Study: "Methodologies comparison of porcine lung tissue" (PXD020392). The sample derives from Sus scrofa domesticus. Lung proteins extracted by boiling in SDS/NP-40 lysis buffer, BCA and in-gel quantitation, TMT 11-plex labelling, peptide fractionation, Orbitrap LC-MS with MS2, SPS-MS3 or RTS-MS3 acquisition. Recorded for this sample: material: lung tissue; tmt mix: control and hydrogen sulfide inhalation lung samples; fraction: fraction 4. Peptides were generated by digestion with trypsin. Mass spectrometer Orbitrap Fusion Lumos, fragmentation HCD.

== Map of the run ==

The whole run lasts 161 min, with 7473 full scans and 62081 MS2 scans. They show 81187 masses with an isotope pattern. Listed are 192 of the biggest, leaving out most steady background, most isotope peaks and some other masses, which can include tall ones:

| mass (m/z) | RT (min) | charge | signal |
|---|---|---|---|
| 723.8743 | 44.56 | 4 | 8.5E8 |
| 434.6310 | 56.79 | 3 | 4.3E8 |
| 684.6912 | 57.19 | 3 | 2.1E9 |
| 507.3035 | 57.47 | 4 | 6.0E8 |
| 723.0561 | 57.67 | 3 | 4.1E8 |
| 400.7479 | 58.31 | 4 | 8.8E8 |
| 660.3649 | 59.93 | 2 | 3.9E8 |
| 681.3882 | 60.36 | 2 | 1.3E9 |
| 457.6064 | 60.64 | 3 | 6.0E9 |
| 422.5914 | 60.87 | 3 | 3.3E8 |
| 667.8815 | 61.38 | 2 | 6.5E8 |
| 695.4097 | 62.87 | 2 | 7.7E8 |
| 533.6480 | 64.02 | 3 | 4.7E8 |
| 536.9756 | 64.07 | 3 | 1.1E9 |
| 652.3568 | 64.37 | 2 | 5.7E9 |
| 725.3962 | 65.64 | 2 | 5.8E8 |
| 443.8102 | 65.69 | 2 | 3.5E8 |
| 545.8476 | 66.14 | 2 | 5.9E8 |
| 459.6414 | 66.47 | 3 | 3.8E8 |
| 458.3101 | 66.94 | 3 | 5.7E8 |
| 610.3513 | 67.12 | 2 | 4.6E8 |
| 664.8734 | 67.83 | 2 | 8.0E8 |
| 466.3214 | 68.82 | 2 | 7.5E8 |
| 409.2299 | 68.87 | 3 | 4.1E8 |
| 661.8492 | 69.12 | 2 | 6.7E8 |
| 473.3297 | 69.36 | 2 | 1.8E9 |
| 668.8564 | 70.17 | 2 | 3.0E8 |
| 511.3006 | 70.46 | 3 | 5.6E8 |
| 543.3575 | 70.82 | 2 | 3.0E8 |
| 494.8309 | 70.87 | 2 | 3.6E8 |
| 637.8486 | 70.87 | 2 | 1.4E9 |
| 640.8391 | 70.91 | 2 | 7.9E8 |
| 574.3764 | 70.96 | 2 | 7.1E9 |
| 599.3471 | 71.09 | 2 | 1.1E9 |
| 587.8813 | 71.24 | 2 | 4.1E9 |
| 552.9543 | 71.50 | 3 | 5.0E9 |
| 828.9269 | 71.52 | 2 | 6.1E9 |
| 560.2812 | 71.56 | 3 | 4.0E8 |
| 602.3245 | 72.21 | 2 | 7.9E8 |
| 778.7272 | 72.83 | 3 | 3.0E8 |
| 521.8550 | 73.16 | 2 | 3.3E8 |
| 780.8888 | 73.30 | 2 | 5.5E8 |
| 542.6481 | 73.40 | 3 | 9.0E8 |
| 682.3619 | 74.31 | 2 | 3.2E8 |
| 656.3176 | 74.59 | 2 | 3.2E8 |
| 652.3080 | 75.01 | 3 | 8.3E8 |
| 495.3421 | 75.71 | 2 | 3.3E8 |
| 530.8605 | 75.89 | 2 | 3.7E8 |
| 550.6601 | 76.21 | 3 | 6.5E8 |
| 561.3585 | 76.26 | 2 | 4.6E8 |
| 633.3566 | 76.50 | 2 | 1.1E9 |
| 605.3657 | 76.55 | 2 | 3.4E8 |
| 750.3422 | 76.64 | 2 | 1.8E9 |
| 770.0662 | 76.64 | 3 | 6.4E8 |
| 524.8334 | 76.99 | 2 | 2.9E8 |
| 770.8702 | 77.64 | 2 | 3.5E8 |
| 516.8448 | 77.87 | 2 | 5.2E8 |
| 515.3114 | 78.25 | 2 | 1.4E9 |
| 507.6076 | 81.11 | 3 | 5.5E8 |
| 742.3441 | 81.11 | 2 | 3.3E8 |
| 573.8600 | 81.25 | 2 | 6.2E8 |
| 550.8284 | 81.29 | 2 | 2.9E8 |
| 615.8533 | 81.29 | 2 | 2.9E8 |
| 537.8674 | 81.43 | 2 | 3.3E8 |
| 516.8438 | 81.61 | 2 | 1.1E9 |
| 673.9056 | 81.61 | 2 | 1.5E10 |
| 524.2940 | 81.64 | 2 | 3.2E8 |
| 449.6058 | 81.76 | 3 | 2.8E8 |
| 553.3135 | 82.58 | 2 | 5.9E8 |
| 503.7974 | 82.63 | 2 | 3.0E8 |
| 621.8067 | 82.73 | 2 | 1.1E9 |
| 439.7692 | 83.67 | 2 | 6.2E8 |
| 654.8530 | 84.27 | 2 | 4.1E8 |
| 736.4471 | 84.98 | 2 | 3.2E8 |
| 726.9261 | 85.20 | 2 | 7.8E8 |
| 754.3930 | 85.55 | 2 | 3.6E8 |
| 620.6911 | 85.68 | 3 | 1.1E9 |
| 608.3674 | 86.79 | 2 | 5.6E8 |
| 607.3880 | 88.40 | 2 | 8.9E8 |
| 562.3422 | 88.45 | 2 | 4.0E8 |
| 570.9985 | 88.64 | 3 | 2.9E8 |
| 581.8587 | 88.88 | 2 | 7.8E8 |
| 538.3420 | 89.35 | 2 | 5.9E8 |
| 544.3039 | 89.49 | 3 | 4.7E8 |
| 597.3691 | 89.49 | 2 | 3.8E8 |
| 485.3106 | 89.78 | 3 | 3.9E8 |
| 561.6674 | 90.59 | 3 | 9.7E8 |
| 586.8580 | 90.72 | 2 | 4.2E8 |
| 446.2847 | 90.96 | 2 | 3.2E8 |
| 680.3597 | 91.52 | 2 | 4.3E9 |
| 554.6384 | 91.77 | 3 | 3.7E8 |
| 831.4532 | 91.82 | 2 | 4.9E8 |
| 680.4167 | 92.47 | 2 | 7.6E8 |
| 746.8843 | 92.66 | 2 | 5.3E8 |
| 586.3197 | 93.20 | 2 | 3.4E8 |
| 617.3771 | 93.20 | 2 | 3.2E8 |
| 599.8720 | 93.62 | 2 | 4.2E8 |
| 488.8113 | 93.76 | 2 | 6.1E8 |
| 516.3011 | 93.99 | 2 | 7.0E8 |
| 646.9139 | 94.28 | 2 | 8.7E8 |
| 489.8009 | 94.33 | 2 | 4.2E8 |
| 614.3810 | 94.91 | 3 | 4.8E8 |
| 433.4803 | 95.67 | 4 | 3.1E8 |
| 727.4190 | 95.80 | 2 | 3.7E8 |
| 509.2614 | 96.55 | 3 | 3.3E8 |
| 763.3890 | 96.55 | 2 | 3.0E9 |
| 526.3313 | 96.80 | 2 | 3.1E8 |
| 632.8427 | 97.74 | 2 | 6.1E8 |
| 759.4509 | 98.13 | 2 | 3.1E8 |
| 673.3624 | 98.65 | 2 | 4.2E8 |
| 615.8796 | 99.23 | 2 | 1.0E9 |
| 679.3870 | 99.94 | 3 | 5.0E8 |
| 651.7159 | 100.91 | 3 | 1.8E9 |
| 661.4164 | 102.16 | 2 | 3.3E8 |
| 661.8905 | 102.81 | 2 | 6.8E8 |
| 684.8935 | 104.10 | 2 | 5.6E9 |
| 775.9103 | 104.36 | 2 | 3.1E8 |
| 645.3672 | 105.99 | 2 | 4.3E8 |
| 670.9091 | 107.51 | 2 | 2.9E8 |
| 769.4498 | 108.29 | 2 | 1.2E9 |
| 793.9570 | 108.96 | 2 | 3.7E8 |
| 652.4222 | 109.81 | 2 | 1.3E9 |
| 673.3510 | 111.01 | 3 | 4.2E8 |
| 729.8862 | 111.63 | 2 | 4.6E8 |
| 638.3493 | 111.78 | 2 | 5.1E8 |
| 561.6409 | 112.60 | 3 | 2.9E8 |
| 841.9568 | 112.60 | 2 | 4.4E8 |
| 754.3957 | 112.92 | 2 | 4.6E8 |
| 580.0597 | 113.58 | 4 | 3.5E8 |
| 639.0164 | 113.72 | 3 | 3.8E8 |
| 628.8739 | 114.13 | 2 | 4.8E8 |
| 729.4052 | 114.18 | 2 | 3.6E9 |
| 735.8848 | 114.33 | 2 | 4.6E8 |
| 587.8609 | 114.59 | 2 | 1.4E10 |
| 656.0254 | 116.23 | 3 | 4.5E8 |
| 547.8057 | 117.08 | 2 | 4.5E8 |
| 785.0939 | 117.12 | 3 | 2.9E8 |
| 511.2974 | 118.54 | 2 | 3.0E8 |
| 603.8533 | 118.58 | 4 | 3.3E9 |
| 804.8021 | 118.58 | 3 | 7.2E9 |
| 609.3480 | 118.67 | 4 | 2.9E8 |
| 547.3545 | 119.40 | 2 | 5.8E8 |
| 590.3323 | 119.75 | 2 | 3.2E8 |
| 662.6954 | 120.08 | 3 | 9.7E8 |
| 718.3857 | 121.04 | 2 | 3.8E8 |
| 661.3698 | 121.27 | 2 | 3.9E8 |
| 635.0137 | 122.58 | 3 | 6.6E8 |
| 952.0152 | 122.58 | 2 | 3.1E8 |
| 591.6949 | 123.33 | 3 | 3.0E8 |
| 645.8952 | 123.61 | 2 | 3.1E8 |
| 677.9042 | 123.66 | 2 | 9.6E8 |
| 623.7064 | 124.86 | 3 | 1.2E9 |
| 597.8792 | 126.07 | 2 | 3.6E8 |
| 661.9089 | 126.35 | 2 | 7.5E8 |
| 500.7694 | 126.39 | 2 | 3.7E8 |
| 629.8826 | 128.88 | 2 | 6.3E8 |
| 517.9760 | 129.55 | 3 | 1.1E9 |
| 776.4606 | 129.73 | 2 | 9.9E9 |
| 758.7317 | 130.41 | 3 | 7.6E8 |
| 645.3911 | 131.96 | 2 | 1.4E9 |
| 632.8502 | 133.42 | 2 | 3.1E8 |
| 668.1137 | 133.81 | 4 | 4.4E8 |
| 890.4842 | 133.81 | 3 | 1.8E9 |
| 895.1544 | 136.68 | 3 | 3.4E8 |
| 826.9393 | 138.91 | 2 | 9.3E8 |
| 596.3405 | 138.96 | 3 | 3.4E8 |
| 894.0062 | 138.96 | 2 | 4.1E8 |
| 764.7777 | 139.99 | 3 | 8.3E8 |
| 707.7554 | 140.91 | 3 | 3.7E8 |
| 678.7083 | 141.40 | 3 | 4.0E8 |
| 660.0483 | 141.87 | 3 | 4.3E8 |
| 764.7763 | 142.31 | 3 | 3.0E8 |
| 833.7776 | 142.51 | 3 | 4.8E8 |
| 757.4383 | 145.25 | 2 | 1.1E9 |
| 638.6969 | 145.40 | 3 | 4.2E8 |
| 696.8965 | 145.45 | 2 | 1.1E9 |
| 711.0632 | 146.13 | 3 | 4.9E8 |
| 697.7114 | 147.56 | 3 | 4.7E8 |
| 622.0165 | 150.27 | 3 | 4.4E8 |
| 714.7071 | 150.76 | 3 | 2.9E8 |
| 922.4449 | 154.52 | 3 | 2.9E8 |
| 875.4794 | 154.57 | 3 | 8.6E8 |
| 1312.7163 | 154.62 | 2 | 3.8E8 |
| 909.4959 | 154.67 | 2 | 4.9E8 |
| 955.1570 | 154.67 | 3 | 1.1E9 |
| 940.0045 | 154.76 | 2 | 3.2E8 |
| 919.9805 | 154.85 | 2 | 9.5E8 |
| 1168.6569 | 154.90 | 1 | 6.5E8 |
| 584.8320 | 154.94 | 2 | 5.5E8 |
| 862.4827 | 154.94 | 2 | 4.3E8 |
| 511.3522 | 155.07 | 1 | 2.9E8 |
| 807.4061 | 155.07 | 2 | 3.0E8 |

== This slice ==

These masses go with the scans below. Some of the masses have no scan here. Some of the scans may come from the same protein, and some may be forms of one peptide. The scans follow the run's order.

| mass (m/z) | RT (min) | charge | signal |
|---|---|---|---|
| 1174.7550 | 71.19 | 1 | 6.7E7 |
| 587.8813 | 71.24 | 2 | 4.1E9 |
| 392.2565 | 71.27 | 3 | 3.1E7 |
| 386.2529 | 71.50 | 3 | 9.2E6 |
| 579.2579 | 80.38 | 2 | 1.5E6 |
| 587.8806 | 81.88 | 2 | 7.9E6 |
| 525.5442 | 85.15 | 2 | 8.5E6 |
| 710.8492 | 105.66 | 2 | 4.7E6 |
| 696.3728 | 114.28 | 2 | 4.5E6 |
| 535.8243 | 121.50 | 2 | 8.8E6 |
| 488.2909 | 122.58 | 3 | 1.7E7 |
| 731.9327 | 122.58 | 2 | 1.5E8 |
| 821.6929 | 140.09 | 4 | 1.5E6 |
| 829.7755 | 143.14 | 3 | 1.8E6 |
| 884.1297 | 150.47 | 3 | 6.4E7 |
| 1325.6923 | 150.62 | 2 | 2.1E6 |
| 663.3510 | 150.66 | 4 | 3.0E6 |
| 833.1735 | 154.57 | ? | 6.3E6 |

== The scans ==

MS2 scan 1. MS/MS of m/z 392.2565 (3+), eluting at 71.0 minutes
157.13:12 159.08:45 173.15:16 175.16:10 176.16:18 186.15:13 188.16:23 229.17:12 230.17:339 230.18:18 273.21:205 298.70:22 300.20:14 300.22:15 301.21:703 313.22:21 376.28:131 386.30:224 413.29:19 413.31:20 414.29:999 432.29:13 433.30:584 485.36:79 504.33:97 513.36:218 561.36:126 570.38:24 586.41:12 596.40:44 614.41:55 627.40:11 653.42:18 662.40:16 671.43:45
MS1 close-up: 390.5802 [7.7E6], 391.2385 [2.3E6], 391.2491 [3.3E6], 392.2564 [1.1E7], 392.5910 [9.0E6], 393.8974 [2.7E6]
Suggested sequence: (tmt)-ALVTGAGK(tmt) (prob. 99%)
Source protein: Carbonyl reductase [NADPH] 2 (CBR2, Q29529)
Interpreted peaks:
mz,ion
159.08,internal-TG
230.17,whole tag
273.21,a1
301.21,b1
376.28,y1
386.30,a2
414.29,b2
433.30,y2
485.36,a3
504.33,y3
513.36,b3
561.36,y4
586.41,a4
596.40,b4-H2O
614.41,b4
653.42,b5-H2O
662.40,y5
671.43,b5

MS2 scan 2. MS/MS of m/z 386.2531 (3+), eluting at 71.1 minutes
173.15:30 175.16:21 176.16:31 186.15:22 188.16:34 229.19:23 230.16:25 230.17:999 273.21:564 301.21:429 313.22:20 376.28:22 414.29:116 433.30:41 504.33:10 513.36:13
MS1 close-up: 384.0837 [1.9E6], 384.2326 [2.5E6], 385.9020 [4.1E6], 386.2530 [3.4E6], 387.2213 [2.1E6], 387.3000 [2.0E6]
Compared with scan 1, this peptide measures about 18.01 Da lighter. Shared peaks include scan 1's b1, b2, b3, y1, y2 and y3.
Suggested sequence: (tmt)-ALVT(-h2o)GAGK(tmt) (prob. 90%)
Source protein: Carbonyl reductase [NADPH] 2 (CBR2, Q29529)
Interpreted peaks:
mz,ion
230.17,whole tag
273.21,a1
301.21,b1
376.28,y1
414.29,b2
433.30,y2
504.33,y3
513.36,b3

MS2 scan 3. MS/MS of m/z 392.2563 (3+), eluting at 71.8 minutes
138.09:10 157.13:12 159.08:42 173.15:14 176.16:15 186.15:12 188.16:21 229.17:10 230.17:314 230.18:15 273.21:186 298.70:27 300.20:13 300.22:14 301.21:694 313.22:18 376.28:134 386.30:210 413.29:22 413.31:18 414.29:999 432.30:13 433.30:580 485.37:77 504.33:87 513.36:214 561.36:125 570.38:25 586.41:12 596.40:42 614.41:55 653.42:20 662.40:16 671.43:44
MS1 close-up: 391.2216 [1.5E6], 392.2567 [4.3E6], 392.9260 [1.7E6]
Same precursor as scan 1. Recurring here: that scan's b3, b4, b5, y1, y2, y3, y4 and y5.
Suggested sequence: (tmt)-ALVTGAGK(tmt) (prob. 99%)
Source protein: Carbonyl reductase [NADPH] 2 (CBR2, Q29529)
Interpreted peaks:
mz,ion
159.08,internal-TG
230.17,whole tag
273.21,a1
301.21,b1
376.28,y1
386.30,a2
414.29,b2
433.30,y2
485.37,a3
504.33,y3
513.36,b3
561.36,y4
586.41,a4
596.40,b4-H2O
614.41,b4
653.42,b5-H2O
662.40,y5
671.43,b5

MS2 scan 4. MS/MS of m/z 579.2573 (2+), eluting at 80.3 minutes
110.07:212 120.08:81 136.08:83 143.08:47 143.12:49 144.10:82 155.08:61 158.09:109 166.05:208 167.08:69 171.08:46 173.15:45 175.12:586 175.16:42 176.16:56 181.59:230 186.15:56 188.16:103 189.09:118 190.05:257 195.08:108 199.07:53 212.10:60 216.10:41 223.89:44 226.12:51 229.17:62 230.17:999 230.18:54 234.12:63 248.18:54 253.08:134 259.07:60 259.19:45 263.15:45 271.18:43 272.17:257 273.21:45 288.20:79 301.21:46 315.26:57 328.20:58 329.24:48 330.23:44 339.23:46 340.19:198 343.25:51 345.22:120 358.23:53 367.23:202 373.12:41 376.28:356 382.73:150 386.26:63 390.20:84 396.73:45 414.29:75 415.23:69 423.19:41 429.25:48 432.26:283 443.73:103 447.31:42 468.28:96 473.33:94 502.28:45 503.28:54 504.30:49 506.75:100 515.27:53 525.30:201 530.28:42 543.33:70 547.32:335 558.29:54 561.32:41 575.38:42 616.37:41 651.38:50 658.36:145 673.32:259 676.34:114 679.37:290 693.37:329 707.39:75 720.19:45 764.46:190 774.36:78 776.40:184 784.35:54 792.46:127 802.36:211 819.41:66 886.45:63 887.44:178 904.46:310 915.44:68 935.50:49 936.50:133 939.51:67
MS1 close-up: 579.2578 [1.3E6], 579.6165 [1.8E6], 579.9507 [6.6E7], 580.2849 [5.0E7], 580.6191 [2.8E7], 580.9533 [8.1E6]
Suggested sequence: (ac)-M(ox)QM(ox)NFSGLR (prob. 99%)
Source protein: Carbonyl reductase [NADPH] 2 (CBR2, Q29529)
Interpreted peaks:
mz,ion
120.08,imm F
158.09,y1-NH3
175.12,y1
190.05,b1
271.18,y2-NH3
288.20,y2
328.20,y3-NH3
345.22,y3
415.23,y4-NH3
432.26,y4
561.32,y5-H2O
676.34,y6-NH3
693.37,y6
776.40,y7-CH4SO
904.46,y8-CH4SO

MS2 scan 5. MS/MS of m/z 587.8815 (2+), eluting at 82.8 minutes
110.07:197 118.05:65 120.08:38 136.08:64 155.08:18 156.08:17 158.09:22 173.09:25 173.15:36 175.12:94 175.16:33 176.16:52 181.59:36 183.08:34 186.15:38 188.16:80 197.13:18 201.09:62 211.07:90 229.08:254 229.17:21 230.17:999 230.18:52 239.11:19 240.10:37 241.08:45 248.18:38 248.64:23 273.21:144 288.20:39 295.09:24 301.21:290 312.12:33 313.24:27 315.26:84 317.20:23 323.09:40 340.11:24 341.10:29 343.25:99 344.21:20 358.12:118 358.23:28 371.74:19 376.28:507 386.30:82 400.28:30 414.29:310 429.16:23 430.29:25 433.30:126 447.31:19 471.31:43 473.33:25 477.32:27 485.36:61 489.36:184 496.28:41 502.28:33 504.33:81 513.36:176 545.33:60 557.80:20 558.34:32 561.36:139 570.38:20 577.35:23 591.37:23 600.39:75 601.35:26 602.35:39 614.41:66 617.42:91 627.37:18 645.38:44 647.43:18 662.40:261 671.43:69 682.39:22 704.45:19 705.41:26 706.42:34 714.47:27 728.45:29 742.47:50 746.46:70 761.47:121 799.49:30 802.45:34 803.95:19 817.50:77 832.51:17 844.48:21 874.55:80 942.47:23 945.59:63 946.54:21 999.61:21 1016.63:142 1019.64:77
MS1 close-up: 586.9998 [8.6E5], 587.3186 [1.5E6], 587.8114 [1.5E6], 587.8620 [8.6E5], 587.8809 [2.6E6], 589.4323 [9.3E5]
The same neutral mass as scan 1, at another charge, but 12 min later. Recurring here: that scan's b3, b4, b5, y1, y2, y3, y4 and y5.
Suggested sequence: (tmt)-ALVTGAGK(tmt) (prob. 99%)
Source protein: Carbonyl reductase [NADPH] 2 (CBR2, Q29529)
Interpreted peaks:
mz,ion
230.17,whole tag
273.21,a1
301.21,b1
376.28,y1
386.30,a2
414.29,b2
433.30,y2
485.36,a3
504.33,y3
513.36,b3
561.36,y4
614.41,b4
645.38,y5-NH3
662.40,y5
671.43,b5
714.47,a6
742.47,b6
761.47,y6
799.49,b7
874.55,y7

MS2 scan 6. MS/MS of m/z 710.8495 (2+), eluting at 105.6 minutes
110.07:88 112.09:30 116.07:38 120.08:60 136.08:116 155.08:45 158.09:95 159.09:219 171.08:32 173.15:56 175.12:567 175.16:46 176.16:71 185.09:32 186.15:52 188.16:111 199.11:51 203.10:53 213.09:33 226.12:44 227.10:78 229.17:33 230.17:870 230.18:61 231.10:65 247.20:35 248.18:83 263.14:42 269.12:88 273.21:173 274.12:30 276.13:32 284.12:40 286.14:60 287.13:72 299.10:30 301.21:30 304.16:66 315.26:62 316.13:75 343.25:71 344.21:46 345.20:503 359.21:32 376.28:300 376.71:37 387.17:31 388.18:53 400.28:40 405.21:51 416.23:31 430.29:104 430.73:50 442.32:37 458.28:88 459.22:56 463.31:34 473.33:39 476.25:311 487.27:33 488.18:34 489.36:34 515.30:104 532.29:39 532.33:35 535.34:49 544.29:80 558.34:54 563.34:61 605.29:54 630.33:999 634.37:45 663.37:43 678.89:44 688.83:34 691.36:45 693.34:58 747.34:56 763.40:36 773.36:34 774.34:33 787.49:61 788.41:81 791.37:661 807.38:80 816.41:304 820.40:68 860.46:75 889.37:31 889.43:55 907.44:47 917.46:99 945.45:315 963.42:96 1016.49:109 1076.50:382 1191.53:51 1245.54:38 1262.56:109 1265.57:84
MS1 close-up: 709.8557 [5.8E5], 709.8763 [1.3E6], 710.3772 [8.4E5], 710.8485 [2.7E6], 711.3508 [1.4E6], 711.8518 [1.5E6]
Suggested sequence: (tmt)-DLGDWEATER (prob. 99%)
Source protein: Carbonyl reductase [NADPH] 2 (CBR2, Q29529)
Interpreted peaks:
mz,ion
112.09,imm R-NH3
158.09,y1-NH3
159.09,imm W
175.12,y1
203.10,internal-TE-CO
213.09,internal-TE-H2O
230.17,whole tag
231.10,internal-TE
286.14,internal-LGD
287.13,y2-NH3
304.16,y2
316.13,internal-WE
345.20,b1
387.17,internal-WEA
388.18,y3-NH3
405.21,y3
430.29,a2
458.28,b2
459.22,y4-NH3
476.25,y4
488.18,internal-GDWE
515.30,b3
605.29,y5
630.33,b4
773.36,y6-H2O
774.34,y6-NH3
788.41,a5
791.37,y6
816.41,b5
889.37,y7-NH3
917.46,a6
945.45,b6
963.42,y8
1016.49,b7
1076.50,y9

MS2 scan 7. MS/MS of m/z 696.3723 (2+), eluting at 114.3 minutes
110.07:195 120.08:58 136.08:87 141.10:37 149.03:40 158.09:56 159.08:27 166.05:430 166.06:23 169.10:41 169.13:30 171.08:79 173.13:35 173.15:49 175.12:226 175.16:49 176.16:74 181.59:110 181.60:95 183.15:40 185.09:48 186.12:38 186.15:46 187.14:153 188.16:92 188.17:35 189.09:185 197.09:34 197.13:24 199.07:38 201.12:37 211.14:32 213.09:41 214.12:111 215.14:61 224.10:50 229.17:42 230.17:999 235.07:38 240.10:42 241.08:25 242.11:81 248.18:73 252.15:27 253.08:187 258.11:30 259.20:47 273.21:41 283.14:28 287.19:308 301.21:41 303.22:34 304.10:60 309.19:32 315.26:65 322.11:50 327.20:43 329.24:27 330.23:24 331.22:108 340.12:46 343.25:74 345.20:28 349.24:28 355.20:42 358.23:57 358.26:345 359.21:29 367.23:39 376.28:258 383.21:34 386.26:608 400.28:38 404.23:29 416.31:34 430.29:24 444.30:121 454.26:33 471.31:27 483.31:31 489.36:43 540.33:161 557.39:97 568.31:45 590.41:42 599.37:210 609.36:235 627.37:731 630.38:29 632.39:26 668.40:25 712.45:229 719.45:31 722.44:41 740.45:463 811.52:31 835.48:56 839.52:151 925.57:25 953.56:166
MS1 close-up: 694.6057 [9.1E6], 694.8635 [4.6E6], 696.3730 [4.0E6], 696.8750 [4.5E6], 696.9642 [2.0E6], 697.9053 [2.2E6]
Suggested sequence: (tmt)-GVPGSIVNVSSM(ox) (prob. 99%)
Source protein: Carbonyl reductase [NADPH] 2 (CBR2, Q29529)
Interpreted peaks:
mz,ion
166.05,y1
169.13,internal-VP-CO
173.13,internal-SI-CO
186.12,internal-VN-CO
189.09,y2-CH4SO
197.13,internal-VP
201.12,internal-SI
214.12,internal-VN
224.10,internal-PGS-H2O
230.17,whole tag
235.07,y2-H2O
242.11,internal-PGS
253.08,y2
259.20,a1
287.19,b1
322.11,y3-H2O
327.20,internal-IVN
340.12,y3
355.20,internal-PGSI
358.26,a2
386.26,b2
454.26,internal-PGSIV
483.31,b3
540.33,b4
568.31,internal-PGSIVN
599.37,a5
609.36,b5-H2O
627.37,b5
712.45,a6
722.44,b6-H2O
740.45,b6
811.52,a7
839.52,b7
925.57,a8
953.56,b8

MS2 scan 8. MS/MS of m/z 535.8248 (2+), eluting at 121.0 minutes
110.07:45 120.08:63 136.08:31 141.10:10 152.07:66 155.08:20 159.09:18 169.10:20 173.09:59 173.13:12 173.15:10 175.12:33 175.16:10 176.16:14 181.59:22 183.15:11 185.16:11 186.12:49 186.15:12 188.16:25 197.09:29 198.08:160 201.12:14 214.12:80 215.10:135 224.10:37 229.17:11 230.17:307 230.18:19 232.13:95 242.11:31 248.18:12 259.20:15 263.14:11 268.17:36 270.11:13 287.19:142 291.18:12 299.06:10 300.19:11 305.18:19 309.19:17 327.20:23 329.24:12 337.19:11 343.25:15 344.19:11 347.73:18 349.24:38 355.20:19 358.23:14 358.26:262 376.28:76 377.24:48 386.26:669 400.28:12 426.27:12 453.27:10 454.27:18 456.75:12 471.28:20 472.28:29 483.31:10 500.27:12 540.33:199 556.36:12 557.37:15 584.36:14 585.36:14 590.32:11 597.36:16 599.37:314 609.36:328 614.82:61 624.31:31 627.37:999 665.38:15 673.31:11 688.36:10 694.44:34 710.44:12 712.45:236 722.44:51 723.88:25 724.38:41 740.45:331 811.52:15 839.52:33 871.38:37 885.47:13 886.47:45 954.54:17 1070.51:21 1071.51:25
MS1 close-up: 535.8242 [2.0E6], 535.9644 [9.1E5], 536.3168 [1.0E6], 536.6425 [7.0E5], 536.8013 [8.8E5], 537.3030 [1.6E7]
Against scan 7, this peptide measures about 321.10 Da lighter. The peaks in common include that scan's b1, b2, b3, b4, b5, b6 and b7.
Suggested sequence: (tmt)-GVPGSIVNV (prob. 99%)
Source protein: Carbonyl reductase [NADPH] 2 (CBR2, Q29529)
Interpreted peaks:
mz,ion
155.08,internal-PG
173.13,internal-SI-CO
201.12,internal-SI
214.12,y2-H2O
215.10,y2-NH3
224.10,internal-PGS-H2O
230.17,whole tag
232.13,y2
242.11,internal-PGS
259.20,a1
287.19,b1
300.19,internal-SIV
327.20,internal-IVN
355.20,internal-PGSI
358.26,a2
386.26,b2
426.27,y4-H2O
454.27,internal-PGSIV
483.31,b3
540.33,b4
599.37,a5
609.36,b5-H2O
627.37,b5
712.45,a6
722.44,b6-H2O
740.45,b6
811.52,a7
839.52,b7

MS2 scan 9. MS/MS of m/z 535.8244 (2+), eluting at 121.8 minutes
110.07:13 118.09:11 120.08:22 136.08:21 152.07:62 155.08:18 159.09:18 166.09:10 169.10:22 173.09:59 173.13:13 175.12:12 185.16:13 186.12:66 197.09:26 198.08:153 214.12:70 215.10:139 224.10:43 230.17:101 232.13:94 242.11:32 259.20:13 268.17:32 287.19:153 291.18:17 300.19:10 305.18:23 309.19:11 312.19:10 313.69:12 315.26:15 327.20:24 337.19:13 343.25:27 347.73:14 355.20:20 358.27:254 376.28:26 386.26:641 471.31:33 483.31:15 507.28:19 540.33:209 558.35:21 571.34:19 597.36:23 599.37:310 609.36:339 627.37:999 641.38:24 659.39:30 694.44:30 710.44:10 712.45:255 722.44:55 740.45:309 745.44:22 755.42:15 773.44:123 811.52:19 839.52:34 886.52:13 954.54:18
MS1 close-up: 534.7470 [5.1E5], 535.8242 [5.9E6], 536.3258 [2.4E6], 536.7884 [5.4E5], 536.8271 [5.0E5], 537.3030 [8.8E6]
Same precursor as scan 8. Recurring here: scan 8's b1, b2, b3, b4, b5, b6, b7 and y2.
Suggested sequence: (tmt)-GVPGSIVNV (prob. 99%)
Source protein: Carbonyl reductase [NADPH] 2 (CBR2, Q29529)
Interpreted peaks:
mz,ion
118.09,y1
155.08,internal-PG
214.12,y2-H2O
215.10,y2-NH3
224.10,internal-PGS-H2O
230.17,whole tag
232.13,y2
242.11,internal-PGS
259.20,a1
287.19,b1
300.19,internal-SIV
327.20,internal-IVN
355.20,internal-PGSI
358.27,a2
386.26,b2
483.31,b3
540.33,b4
599.37,a5
609.36,b5-H2O
627.37,b5
712.45,a6
722.44,b6-H2O
740.45,b6
811.52,a7
839.52,b7

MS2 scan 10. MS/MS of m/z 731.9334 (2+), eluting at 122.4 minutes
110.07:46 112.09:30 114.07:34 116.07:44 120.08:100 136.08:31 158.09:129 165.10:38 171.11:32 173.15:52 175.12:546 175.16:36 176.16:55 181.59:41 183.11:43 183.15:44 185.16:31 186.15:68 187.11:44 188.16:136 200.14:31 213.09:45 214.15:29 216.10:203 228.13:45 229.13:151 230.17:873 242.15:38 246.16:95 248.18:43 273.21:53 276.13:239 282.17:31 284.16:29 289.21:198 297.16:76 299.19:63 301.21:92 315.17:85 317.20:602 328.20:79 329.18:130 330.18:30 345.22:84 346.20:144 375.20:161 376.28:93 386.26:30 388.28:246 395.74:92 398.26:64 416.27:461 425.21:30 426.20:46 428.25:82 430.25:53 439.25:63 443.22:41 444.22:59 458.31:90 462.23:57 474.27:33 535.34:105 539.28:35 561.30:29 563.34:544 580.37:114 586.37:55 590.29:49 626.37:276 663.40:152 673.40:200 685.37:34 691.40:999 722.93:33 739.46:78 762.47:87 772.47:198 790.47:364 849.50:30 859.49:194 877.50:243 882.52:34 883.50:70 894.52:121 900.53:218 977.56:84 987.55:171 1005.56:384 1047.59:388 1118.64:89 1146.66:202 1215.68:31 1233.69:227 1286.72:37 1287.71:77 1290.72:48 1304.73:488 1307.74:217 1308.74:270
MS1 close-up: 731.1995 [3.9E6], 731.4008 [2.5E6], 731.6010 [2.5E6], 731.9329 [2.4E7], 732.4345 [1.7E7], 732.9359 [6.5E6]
Suggested sequence: (tmt)-SVFQVSQIVAR (prob. 99%)
Source protein: Carbonyl reductase [NADPH] 2 (CBR2, Q29529)
Interpreted peaks:
mz,ion
112.09,imm R-NH3
120.08,imm F
158.09,y1-NH3
171.11,internal-VA
175.12,y1
187.11,internal-VS
200.14,internal-QV-CO
214.15,internal-QI-CO
216.10,internal-SQ
228.13,internal-QV
229.13,y2-NH3
230.17,whole tag
242.15,internal-QI
246.16,y2
276.13,internal-FQ
289.21,a1
297.16,internal-QVS-H2O
315.17,internal-QVS
317.20,b1
328.20,y3-NH3
329.18,internal-SQI
345.22,y3
375.20,internal-VFQ
388.28,a2
398.26,b2-H2O
416.27,b2
428.25,internal-VSQI
443.22,internal-QVSQ
458.31,y4
462.23,internal-FQVS
474.27,internal-VFQV
535.34,a3
563.34,b3
586.37,y5
663.40,a4
673.40,y6
691.40,b4
722.93,precursor-H2O++
762.47,a5
772.47,y7
790.47,b5
849.50,a6
859.49,b6-H2O
877.50,b6
882.52,y8-H2O
883.50,y8-NH3
900.53,y8
977.56,a7
987.55,b7-H2O
1005.56,b7
1047.59,y9
1118.64,b8
1146.66,y10

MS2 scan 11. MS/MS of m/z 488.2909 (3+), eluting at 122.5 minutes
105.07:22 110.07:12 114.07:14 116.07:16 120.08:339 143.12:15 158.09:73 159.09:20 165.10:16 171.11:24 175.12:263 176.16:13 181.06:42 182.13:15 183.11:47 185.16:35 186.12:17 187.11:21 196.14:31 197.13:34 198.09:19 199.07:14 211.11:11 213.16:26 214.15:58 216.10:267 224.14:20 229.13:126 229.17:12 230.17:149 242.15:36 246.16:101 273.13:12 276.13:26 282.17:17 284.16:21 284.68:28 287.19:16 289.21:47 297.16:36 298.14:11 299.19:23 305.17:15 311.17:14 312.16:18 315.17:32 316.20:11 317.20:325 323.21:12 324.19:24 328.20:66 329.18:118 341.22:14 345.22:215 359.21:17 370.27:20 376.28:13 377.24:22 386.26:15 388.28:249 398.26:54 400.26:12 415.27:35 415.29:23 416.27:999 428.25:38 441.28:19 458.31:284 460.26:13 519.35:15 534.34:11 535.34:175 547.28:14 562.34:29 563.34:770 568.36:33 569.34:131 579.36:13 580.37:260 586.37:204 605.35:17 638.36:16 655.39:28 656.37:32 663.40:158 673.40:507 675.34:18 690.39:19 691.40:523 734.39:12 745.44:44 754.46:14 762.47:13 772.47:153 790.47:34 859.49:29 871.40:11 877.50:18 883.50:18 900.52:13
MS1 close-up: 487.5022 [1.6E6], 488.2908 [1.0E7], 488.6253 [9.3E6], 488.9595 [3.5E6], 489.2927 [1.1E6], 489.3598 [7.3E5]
The same neutral mass as scan 10, in a different charge state and at about the same time. Recurring here: scan 10's y1, y2, y3, y4, y5, y6, y7 and y8.
Suggested sequence: (tmt)-SVFQVSQIVAR (prob. 99%)
Source protein: Carbonyl reductase [NADPH] 2 (CBR2, Q29529)
Interpreted peaks:
mz,ion
120.08,imm F
143.12,internal-VA-CO
158.09,y1-NH3
171.11,internal-VA
175.12,y1
185.16,internal-IV-CO
187.11,internal-VS
198.09,internal-SQ-H2O
213.16,internal-IV
214.15,internal-QI-CO
216.10,internal-SQ
229.13,y2-NH3
230.17,whole tag
242.15,internal-QI
246.16,y2
276.13,internal-FQ
289.21,a1
297.16,internal-QVS-H2O
311.17,internal-SQI-H2O
315.17,internal-QVS
317.20,b1
328.20,y3-NH3
329.18,internal-SQI
341.22,internal-QIV
345.22,y3
388.28,a2
398.26,b2-H2O
416.27,b2
428.25,internal-VSQI
441.28,y4-NH3
458.31,y4
535.34,a3
563.34,b3
569.34,y5-NH3
586.37,y5
655.39,y6-H2O
656.37,y6-NH3
663.40,a4
673.40,y6
691.40,b4
754.46,y7-H2O
762.47,a5
772.47,y7
790.47,b5
859.49,b6-H2O
877.50,b6
883.50,y8-NH3
900.52,y8

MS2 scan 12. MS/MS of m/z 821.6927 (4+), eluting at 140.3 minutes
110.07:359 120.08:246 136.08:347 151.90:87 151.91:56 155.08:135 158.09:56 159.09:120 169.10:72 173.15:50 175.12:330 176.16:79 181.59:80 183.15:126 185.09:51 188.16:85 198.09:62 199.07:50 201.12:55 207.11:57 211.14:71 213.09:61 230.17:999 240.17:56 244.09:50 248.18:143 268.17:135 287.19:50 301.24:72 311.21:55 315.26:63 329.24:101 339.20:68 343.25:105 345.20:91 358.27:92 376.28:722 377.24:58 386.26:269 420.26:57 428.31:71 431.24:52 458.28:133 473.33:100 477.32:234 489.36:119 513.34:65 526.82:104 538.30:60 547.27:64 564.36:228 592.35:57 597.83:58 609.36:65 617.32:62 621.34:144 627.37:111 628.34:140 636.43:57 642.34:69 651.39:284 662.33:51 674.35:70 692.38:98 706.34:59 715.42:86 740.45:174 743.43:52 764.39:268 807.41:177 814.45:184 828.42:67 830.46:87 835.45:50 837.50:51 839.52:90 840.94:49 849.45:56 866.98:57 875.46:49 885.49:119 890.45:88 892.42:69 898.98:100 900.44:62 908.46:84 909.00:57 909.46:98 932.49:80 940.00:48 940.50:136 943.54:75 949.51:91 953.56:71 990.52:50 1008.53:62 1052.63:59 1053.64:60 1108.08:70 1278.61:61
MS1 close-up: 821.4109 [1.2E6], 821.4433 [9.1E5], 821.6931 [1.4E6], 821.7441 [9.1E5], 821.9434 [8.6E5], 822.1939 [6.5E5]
Suggested sequence: (tmt)-GVPGSIVNVSSMVSHVTYP(ox)GLAAYSSTK(tmt) at M+1 (prob. 95%); or (tmt)-GVPGSIVNVSSM(ox)VSHVTYPGLAAYSSTK(tmt) at M+1 (prob. 5%)
Same sequence; the site is what is uncertain.
Source protein: Carbonyl reductase [NADPH] 2 (CBR2, Q29529)
Interpreted peaks (first sequence):
mz,ion
110.07,imm H
136.08,imm Y
230.17,whole tag
287.19,b1
358.27,a2
376.28,y1
386.26,b2
477.32,y2
564.36,y3
609.36,b5-H2O
627.37,b5
651.39,y4
740.45,b6
814.45,y5
839.52,b7
840.94,b15++
885.49,y6
932.49,b17-NH3++
953.56,b8
1052.63,b9
1053.64,b9 isotope

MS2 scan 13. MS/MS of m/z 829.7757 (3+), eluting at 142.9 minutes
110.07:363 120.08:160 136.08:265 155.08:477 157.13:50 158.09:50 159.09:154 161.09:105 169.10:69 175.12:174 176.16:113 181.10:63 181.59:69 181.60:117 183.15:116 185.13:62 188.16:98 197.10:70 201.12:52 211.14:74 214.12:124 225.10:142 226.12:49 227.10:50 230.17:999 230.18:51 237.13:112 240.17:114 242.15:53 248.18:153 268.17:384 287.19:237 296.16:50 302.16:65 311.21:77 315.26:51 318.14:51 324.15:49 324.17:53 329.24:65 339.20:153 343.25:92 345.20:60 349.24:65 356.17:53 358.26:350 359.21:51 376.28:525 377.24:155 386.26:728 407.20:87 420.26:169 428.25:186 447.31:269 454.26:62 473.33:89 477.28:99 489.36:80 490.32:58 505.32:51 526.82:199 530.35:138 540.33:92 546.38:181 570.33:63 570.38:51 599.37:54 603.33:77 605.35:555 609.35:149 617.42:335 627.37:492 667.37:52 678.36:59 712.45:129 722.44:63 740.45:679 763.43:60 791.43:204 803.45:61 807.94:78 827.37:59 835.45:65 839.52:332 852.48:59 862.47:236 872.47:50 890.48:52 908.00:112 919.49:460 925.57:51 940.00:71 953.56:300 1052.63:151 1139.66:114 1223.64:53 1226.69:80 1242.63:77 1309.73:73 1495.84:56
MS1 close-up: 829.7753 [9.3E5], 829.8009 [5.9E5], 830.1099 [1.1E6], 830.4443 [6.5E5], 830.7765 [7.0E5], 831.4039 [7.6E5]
Against scan 7, this peptide measures about 1095.58 Da heavier. Shared peaks include that scan's b1, b2, b4, b5, b6, b7 and b8.
Suggested sequence: (tmt)-GVPGSIVNVSSM(ox)VSHVTYPGLAA (prob. 95%)
Source protein: Carbonyl reductase [NADPH] 2 (CBR2, Q29529)
Interpreted peaks:
mz,ion
110.07,imm H
136.08,imm Y
161.09,y2
230.17,whole tag
242.15,internal-GLA
268.17,internal-PGL
287.19,b1
318.14,internal-YPG
324.17,internal-VSH
339.20,internal-PGLA
358.26,a2
386.26,b2
428.25,y5
454.26,internal-PGSIV
540.33,b4
599.37,a5
609.35,b5-H2O
627.37,b5
712.45,a6
722.44,b6-H2O
740.45,b6
791.43,y8
839.52,b7
925.57,a8
940.00,b17-H2O++
953.56,b8
1052.63,b9
1139.66,b10
1226.69,b11
1309.73,b12-CH4SO
1495.84,b14-CH4SO

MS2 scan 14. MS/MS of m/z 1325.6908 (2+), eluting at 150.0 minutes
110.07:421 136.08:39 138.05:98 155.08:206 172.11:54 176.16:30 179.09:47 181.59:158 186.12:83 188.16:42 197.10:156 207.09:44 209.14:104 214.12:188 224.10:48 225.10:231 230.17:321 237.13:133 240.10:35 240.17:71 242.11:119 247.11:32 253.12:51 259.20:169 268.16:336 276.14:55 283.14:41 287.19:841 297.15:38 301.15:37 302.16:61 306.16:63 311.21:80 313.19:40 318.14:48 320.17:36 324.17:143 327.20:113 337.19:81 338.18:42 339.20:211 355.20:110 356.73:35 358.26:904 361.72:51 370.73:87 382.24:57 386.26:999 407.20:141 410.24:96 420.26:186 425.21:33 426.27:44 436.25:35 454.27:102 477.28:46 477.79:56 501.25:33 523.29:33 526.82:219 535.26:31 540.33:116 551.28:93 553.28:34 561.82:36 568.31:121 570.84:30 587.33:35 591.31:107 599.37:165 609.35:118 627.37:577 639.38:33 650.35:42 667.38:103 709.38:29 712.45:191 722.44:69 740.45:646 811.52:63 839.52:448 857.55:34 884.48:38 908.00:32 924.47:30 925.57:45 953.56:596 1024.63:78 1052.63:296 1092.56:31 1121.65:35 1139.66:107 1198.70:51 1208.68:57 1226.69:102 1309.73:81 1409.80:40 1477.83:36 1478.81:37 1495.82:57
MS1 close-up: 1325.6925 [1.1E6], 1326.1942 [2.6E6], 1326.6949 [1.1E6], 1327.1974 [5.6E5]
Compared with scan 13, the neutral mass is about 163.06 Da heavier. Shared peaks include that scan's b4, b5, b6, b7, b8, b9, b10 and b11. Moved by the same mass: scan 13's y5 to 591.31 (y6 here).
Suggested sequence: (tmt)-GVPGSIVNVSSM(ox)VSHVTYPGLAAY (prob. 95%)
Source protein: Carbonyl reductase [NADPH] 2 (CBR2, Q29529)
Interpreted peaks:
mz,ion
110.07,imm H
136.08,imm Y
155.08,internal-PG
186.12,internal-VN-CO
197.10,internal-SH-CO
207.09,internal-SH-H2O
209.14,internal-HV-CO
214.12,internal-VN
224.10,internal-PGS-H2O
225.10,internal-SH
230.17,whole tag
237.13,internal-HV
242.11,internal-PGS
247.11,internal-M(ox)V
253.12,y2
259.20,a1
268.16,internal-PGL
283.14,internal-NVS-H2O
287.19,b1
301.15,internal-NVS
306.16,internal-VSH-H2O
313.19,internal-VNV
318.14,internal-YPG
320.17,internal-HVT-H2O
324.17,internal-VSH
327.20,internal-IVN
338.18,internal-HVT
339.20,internal-PGLA
355.20,internal-PGSI
358.26,a2
386.26,b2
410.24,internal-PGLAA
425.21,internal-SHVT
426.27,internal-IVNV
454.27,internal-PGSIV
501.25,internal-HVTY
540.33,b4
568.31,internal-PGSIVN
591.31,y6
599.37,a5
609.35,b5-H2O
627.37,b5
712.45,a6
722.44,b6-H2O
740.45,b6
811.52,a7
839.52,b7
925.57,a8
953.56,b8
1024.63,a9
1052.63,b9
1121.65,b10-H2O
1139.66,b10
1198.70,a11
1208.68,b11-H2O
1226.69,b11
1309.73,b12-CH4SO
1495.82,b14-CH4SO

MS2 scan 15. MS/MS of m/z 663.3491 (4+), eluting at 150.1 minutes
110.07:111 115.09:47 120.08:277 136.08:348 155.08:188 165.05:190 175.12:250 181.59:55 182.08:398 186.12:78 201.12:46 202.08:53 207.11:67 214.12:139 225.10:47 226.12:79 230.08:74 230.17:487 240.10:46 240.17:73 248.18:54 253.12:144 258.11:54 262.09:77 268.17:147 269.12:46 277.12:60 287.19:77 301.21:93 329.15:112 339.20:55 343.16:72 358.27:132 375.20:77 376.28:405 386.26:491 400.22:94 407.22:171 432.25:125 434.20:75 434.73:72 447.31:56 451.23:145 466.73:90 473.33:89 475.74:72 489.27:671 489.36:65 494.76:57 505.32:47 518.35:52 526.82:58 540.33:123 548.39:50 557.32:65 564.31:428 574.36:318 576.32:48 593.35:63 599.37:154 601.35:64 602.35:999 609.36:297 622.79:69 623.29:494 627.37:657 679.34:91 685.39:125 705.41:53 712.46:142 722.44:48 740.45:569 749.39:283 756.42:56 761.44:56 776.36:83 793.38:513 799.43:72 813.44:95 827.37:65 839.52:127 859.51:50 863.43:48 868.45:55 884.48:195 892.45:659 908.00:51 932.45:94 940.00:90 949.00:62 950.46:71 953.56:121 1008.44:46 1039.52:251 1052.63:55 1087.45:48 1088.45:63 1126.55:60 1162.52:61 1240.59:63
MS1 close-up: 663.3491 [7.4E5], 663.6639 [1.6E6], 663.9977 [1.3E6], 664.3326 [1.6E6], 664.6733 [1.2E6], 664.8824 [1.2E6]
Suggested sequence: (tmt)-GVPGSIVNVSSMVSHVTYP(ox)GLAAY (prob. 50%); or (tmt)-GVPGSIVNVSSM(ox)VSHVTYPGLAAY (prob. 40%)
Same sequence; the site is what is uncertain.
Source protein: Carbonyl reductase [NADPH] 2 (CBR2, Q29529)
Interpreted peaks (first sequence):
mz,ion
110.07,imm H
136.08,imm Y
182.08,y1
230.17,whole tag
253.12,y2
287.19,b1
358.27,a2
386.26,b2
400.22,internal-VNVS
540.33,b4
599.37,a5
609.36,b5-H2O
627.37,b5
712.46,a6
722.44,b6-H2O
740.45,b6
839.52,b7
953.56,b8
1052.63,b9

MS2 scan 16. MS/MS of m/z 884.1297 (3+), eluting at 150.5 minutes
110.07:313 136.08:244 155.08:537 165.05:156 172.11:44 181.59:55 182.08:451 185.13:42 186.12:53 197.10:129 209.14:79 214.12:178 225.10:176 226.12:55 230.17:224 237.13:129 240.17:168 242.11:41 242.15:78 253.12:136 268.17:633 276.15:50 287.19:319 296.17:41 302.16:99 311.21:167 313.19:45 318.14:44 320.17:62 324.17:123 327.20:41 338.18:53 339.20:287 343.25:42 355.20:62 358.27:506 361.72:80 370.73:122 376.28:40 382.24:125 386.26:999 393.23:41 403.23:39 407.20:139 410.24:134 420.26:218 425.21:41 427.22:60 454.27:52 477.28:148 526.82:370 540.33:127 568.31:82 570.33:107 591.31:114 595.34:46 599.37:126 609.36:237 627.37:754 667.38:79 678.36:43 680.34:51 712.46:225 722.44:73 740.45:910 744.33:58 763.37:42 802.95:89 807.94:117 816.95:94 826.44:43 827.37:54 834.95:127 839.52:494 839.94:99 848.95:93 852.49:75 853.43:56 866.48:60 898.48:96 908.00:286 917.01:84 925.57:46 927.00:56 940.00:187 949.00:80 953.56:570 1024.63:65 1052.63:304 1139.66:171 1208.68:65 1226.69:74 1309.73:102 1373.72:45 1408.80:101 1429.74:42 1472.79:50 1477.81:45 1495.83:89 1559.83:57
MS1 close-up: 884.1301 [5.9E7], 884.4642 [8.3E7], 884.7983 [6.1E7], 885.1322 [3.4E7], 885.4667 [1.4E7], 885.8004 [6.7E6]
The same neutral mass as scan 14, at another charge. Shared peaks include scan 14's b6, b7, b8, b9, b10, b11, y2 and y6.
Suggested sequence: (tmt)-GVPGSIVNVSSM(ox)VSHVTYPGLAAY (prob. 99%)
Source protein: Carbonyl reductase [NADPH] 2 (CBR2, Q29529)
Interpreted peaks:
mz,ion
110.07,imm H
136.08,imm Y
155.08,internal-PG
182.08,y1
185.13,internal-LA
186.12,internal-VN-CO
197.10,internal-SH-CO
209.14,internal-HV-CO
214.12,internal-VN
225.10,internal-SH
230.17,whole tag
237.13,internal-HV
242.11,internal-PGS
242.15,internal-GLA
253.12,y2
268.17,internal-PGL
287.19,b1
313.19,internal-VNV
318.14,internal-YPG
320.17,internal-HVT-H2O
324.17,internal-VSH
327.20,internal-IVN
338.18,internal-HVT
339.20,internal-PGLA
355.20,internal-PGSI
358.27,a2
386.26,b2
410.24,internal-PGLAA
425.21,internal-SHVT
454.27,internal-PGSIV
540.33,b4
568.31,internal-PGSIVN
591.31,y6
599.37,a5
609.36,b5-H2O
627.37,b5
712.46,a6
722.44,b6-H2O
740.45,b6
839.52,b7
839.94,b15-H2O++
848.95,b15++
898.48,b16++
925.57,a8
940.00,b17-H2O++
949.00,b17++
953.56,b8
1024.63,a9
1052.63,b9
1139.66,b10
1208.68,b11-H2O
1226.69,b11
1309.73,b12-CH4SO
1373.72,b12
1408.80,b13-CH4SO
1472.79,b13
1495.83,b14-CH4SO
1559.83,b14

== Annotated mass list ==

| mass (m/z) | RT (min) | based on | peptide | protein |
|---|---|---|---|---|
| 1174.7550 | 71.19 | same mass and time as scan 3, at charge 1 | (tmt)-ALVTGAGK(tmt) | CBR2 |
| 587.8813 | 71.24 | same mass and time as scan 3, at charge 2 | (tmt)-ALVTGAGK(tmt) | CBR2 |
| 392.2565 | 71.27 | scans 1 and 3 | (tmt)-ALVTGAGK(tmt) | CBR2 |
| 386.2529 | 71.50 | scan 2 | (tmt)-ALVT(-h2o)GAGK(tmt) | CBR2 |
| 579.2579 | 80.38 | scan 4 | (ac)-M(ox)QM(ox)NFSGLR | CBR2 |
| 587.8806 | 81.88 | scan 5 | (tmt)-ALVTGAGK(tmt) | CBR2 |
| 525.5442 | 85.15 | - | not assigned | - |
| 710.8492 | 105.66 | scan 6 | (tmt)-DLGDWEATER | CBR2 |
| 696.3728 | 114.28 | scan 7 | (tmt)-GVPGSIVNVSSM(ox) | CBR2 |
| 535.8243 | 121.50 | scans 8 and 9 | (tmt)-GVPGSIVNV | CBR2 |
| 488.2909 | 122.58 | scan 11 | (tmt)-SVFQVSQIVAR | CBR2 |
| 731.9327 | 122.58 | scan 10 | (tmt)-SVFQVSQIVAR | CBR2 |
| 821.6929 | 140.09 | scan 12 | (tmt)-GVPGSIVNVSSMVSHVTYP(ox)GLAAYSSTK(tmt) at M+1 (site uncertain) | CBR2 |
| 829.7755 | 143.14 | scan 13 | (tmt)-GVPGSIVNVSSM(ox)VSHVTYPGLAA | CBR2 |
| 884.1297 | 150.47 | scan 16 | (tmt)-GVPGSIVNVSSM(ox)VSHVTYPGLAAY | CBR2 |
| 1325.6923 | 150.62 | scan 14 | (tmt)-GVPGSIVNVSSM(ox)VSHVTYPGLAAY | CBR2 |
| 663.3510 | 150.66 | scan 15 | (tmt)-GVPGSIVNVSSMVSHVTYP(ox)GLAAY (site uncertain) | CBR2 |
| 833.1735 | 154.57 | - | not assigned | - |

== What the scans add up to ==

- Scans 1, 2, 3, 4, 5, 6, 7, 8, 9, 10, 11, 12, 13, 14, 15 and 16: 9 peptides of Carbonyl reductase [NADPH] 2 (CBR2, Q29529). These scans cover residues 1-17, 60-69, 110-120 and 126-153 of its 244 residues.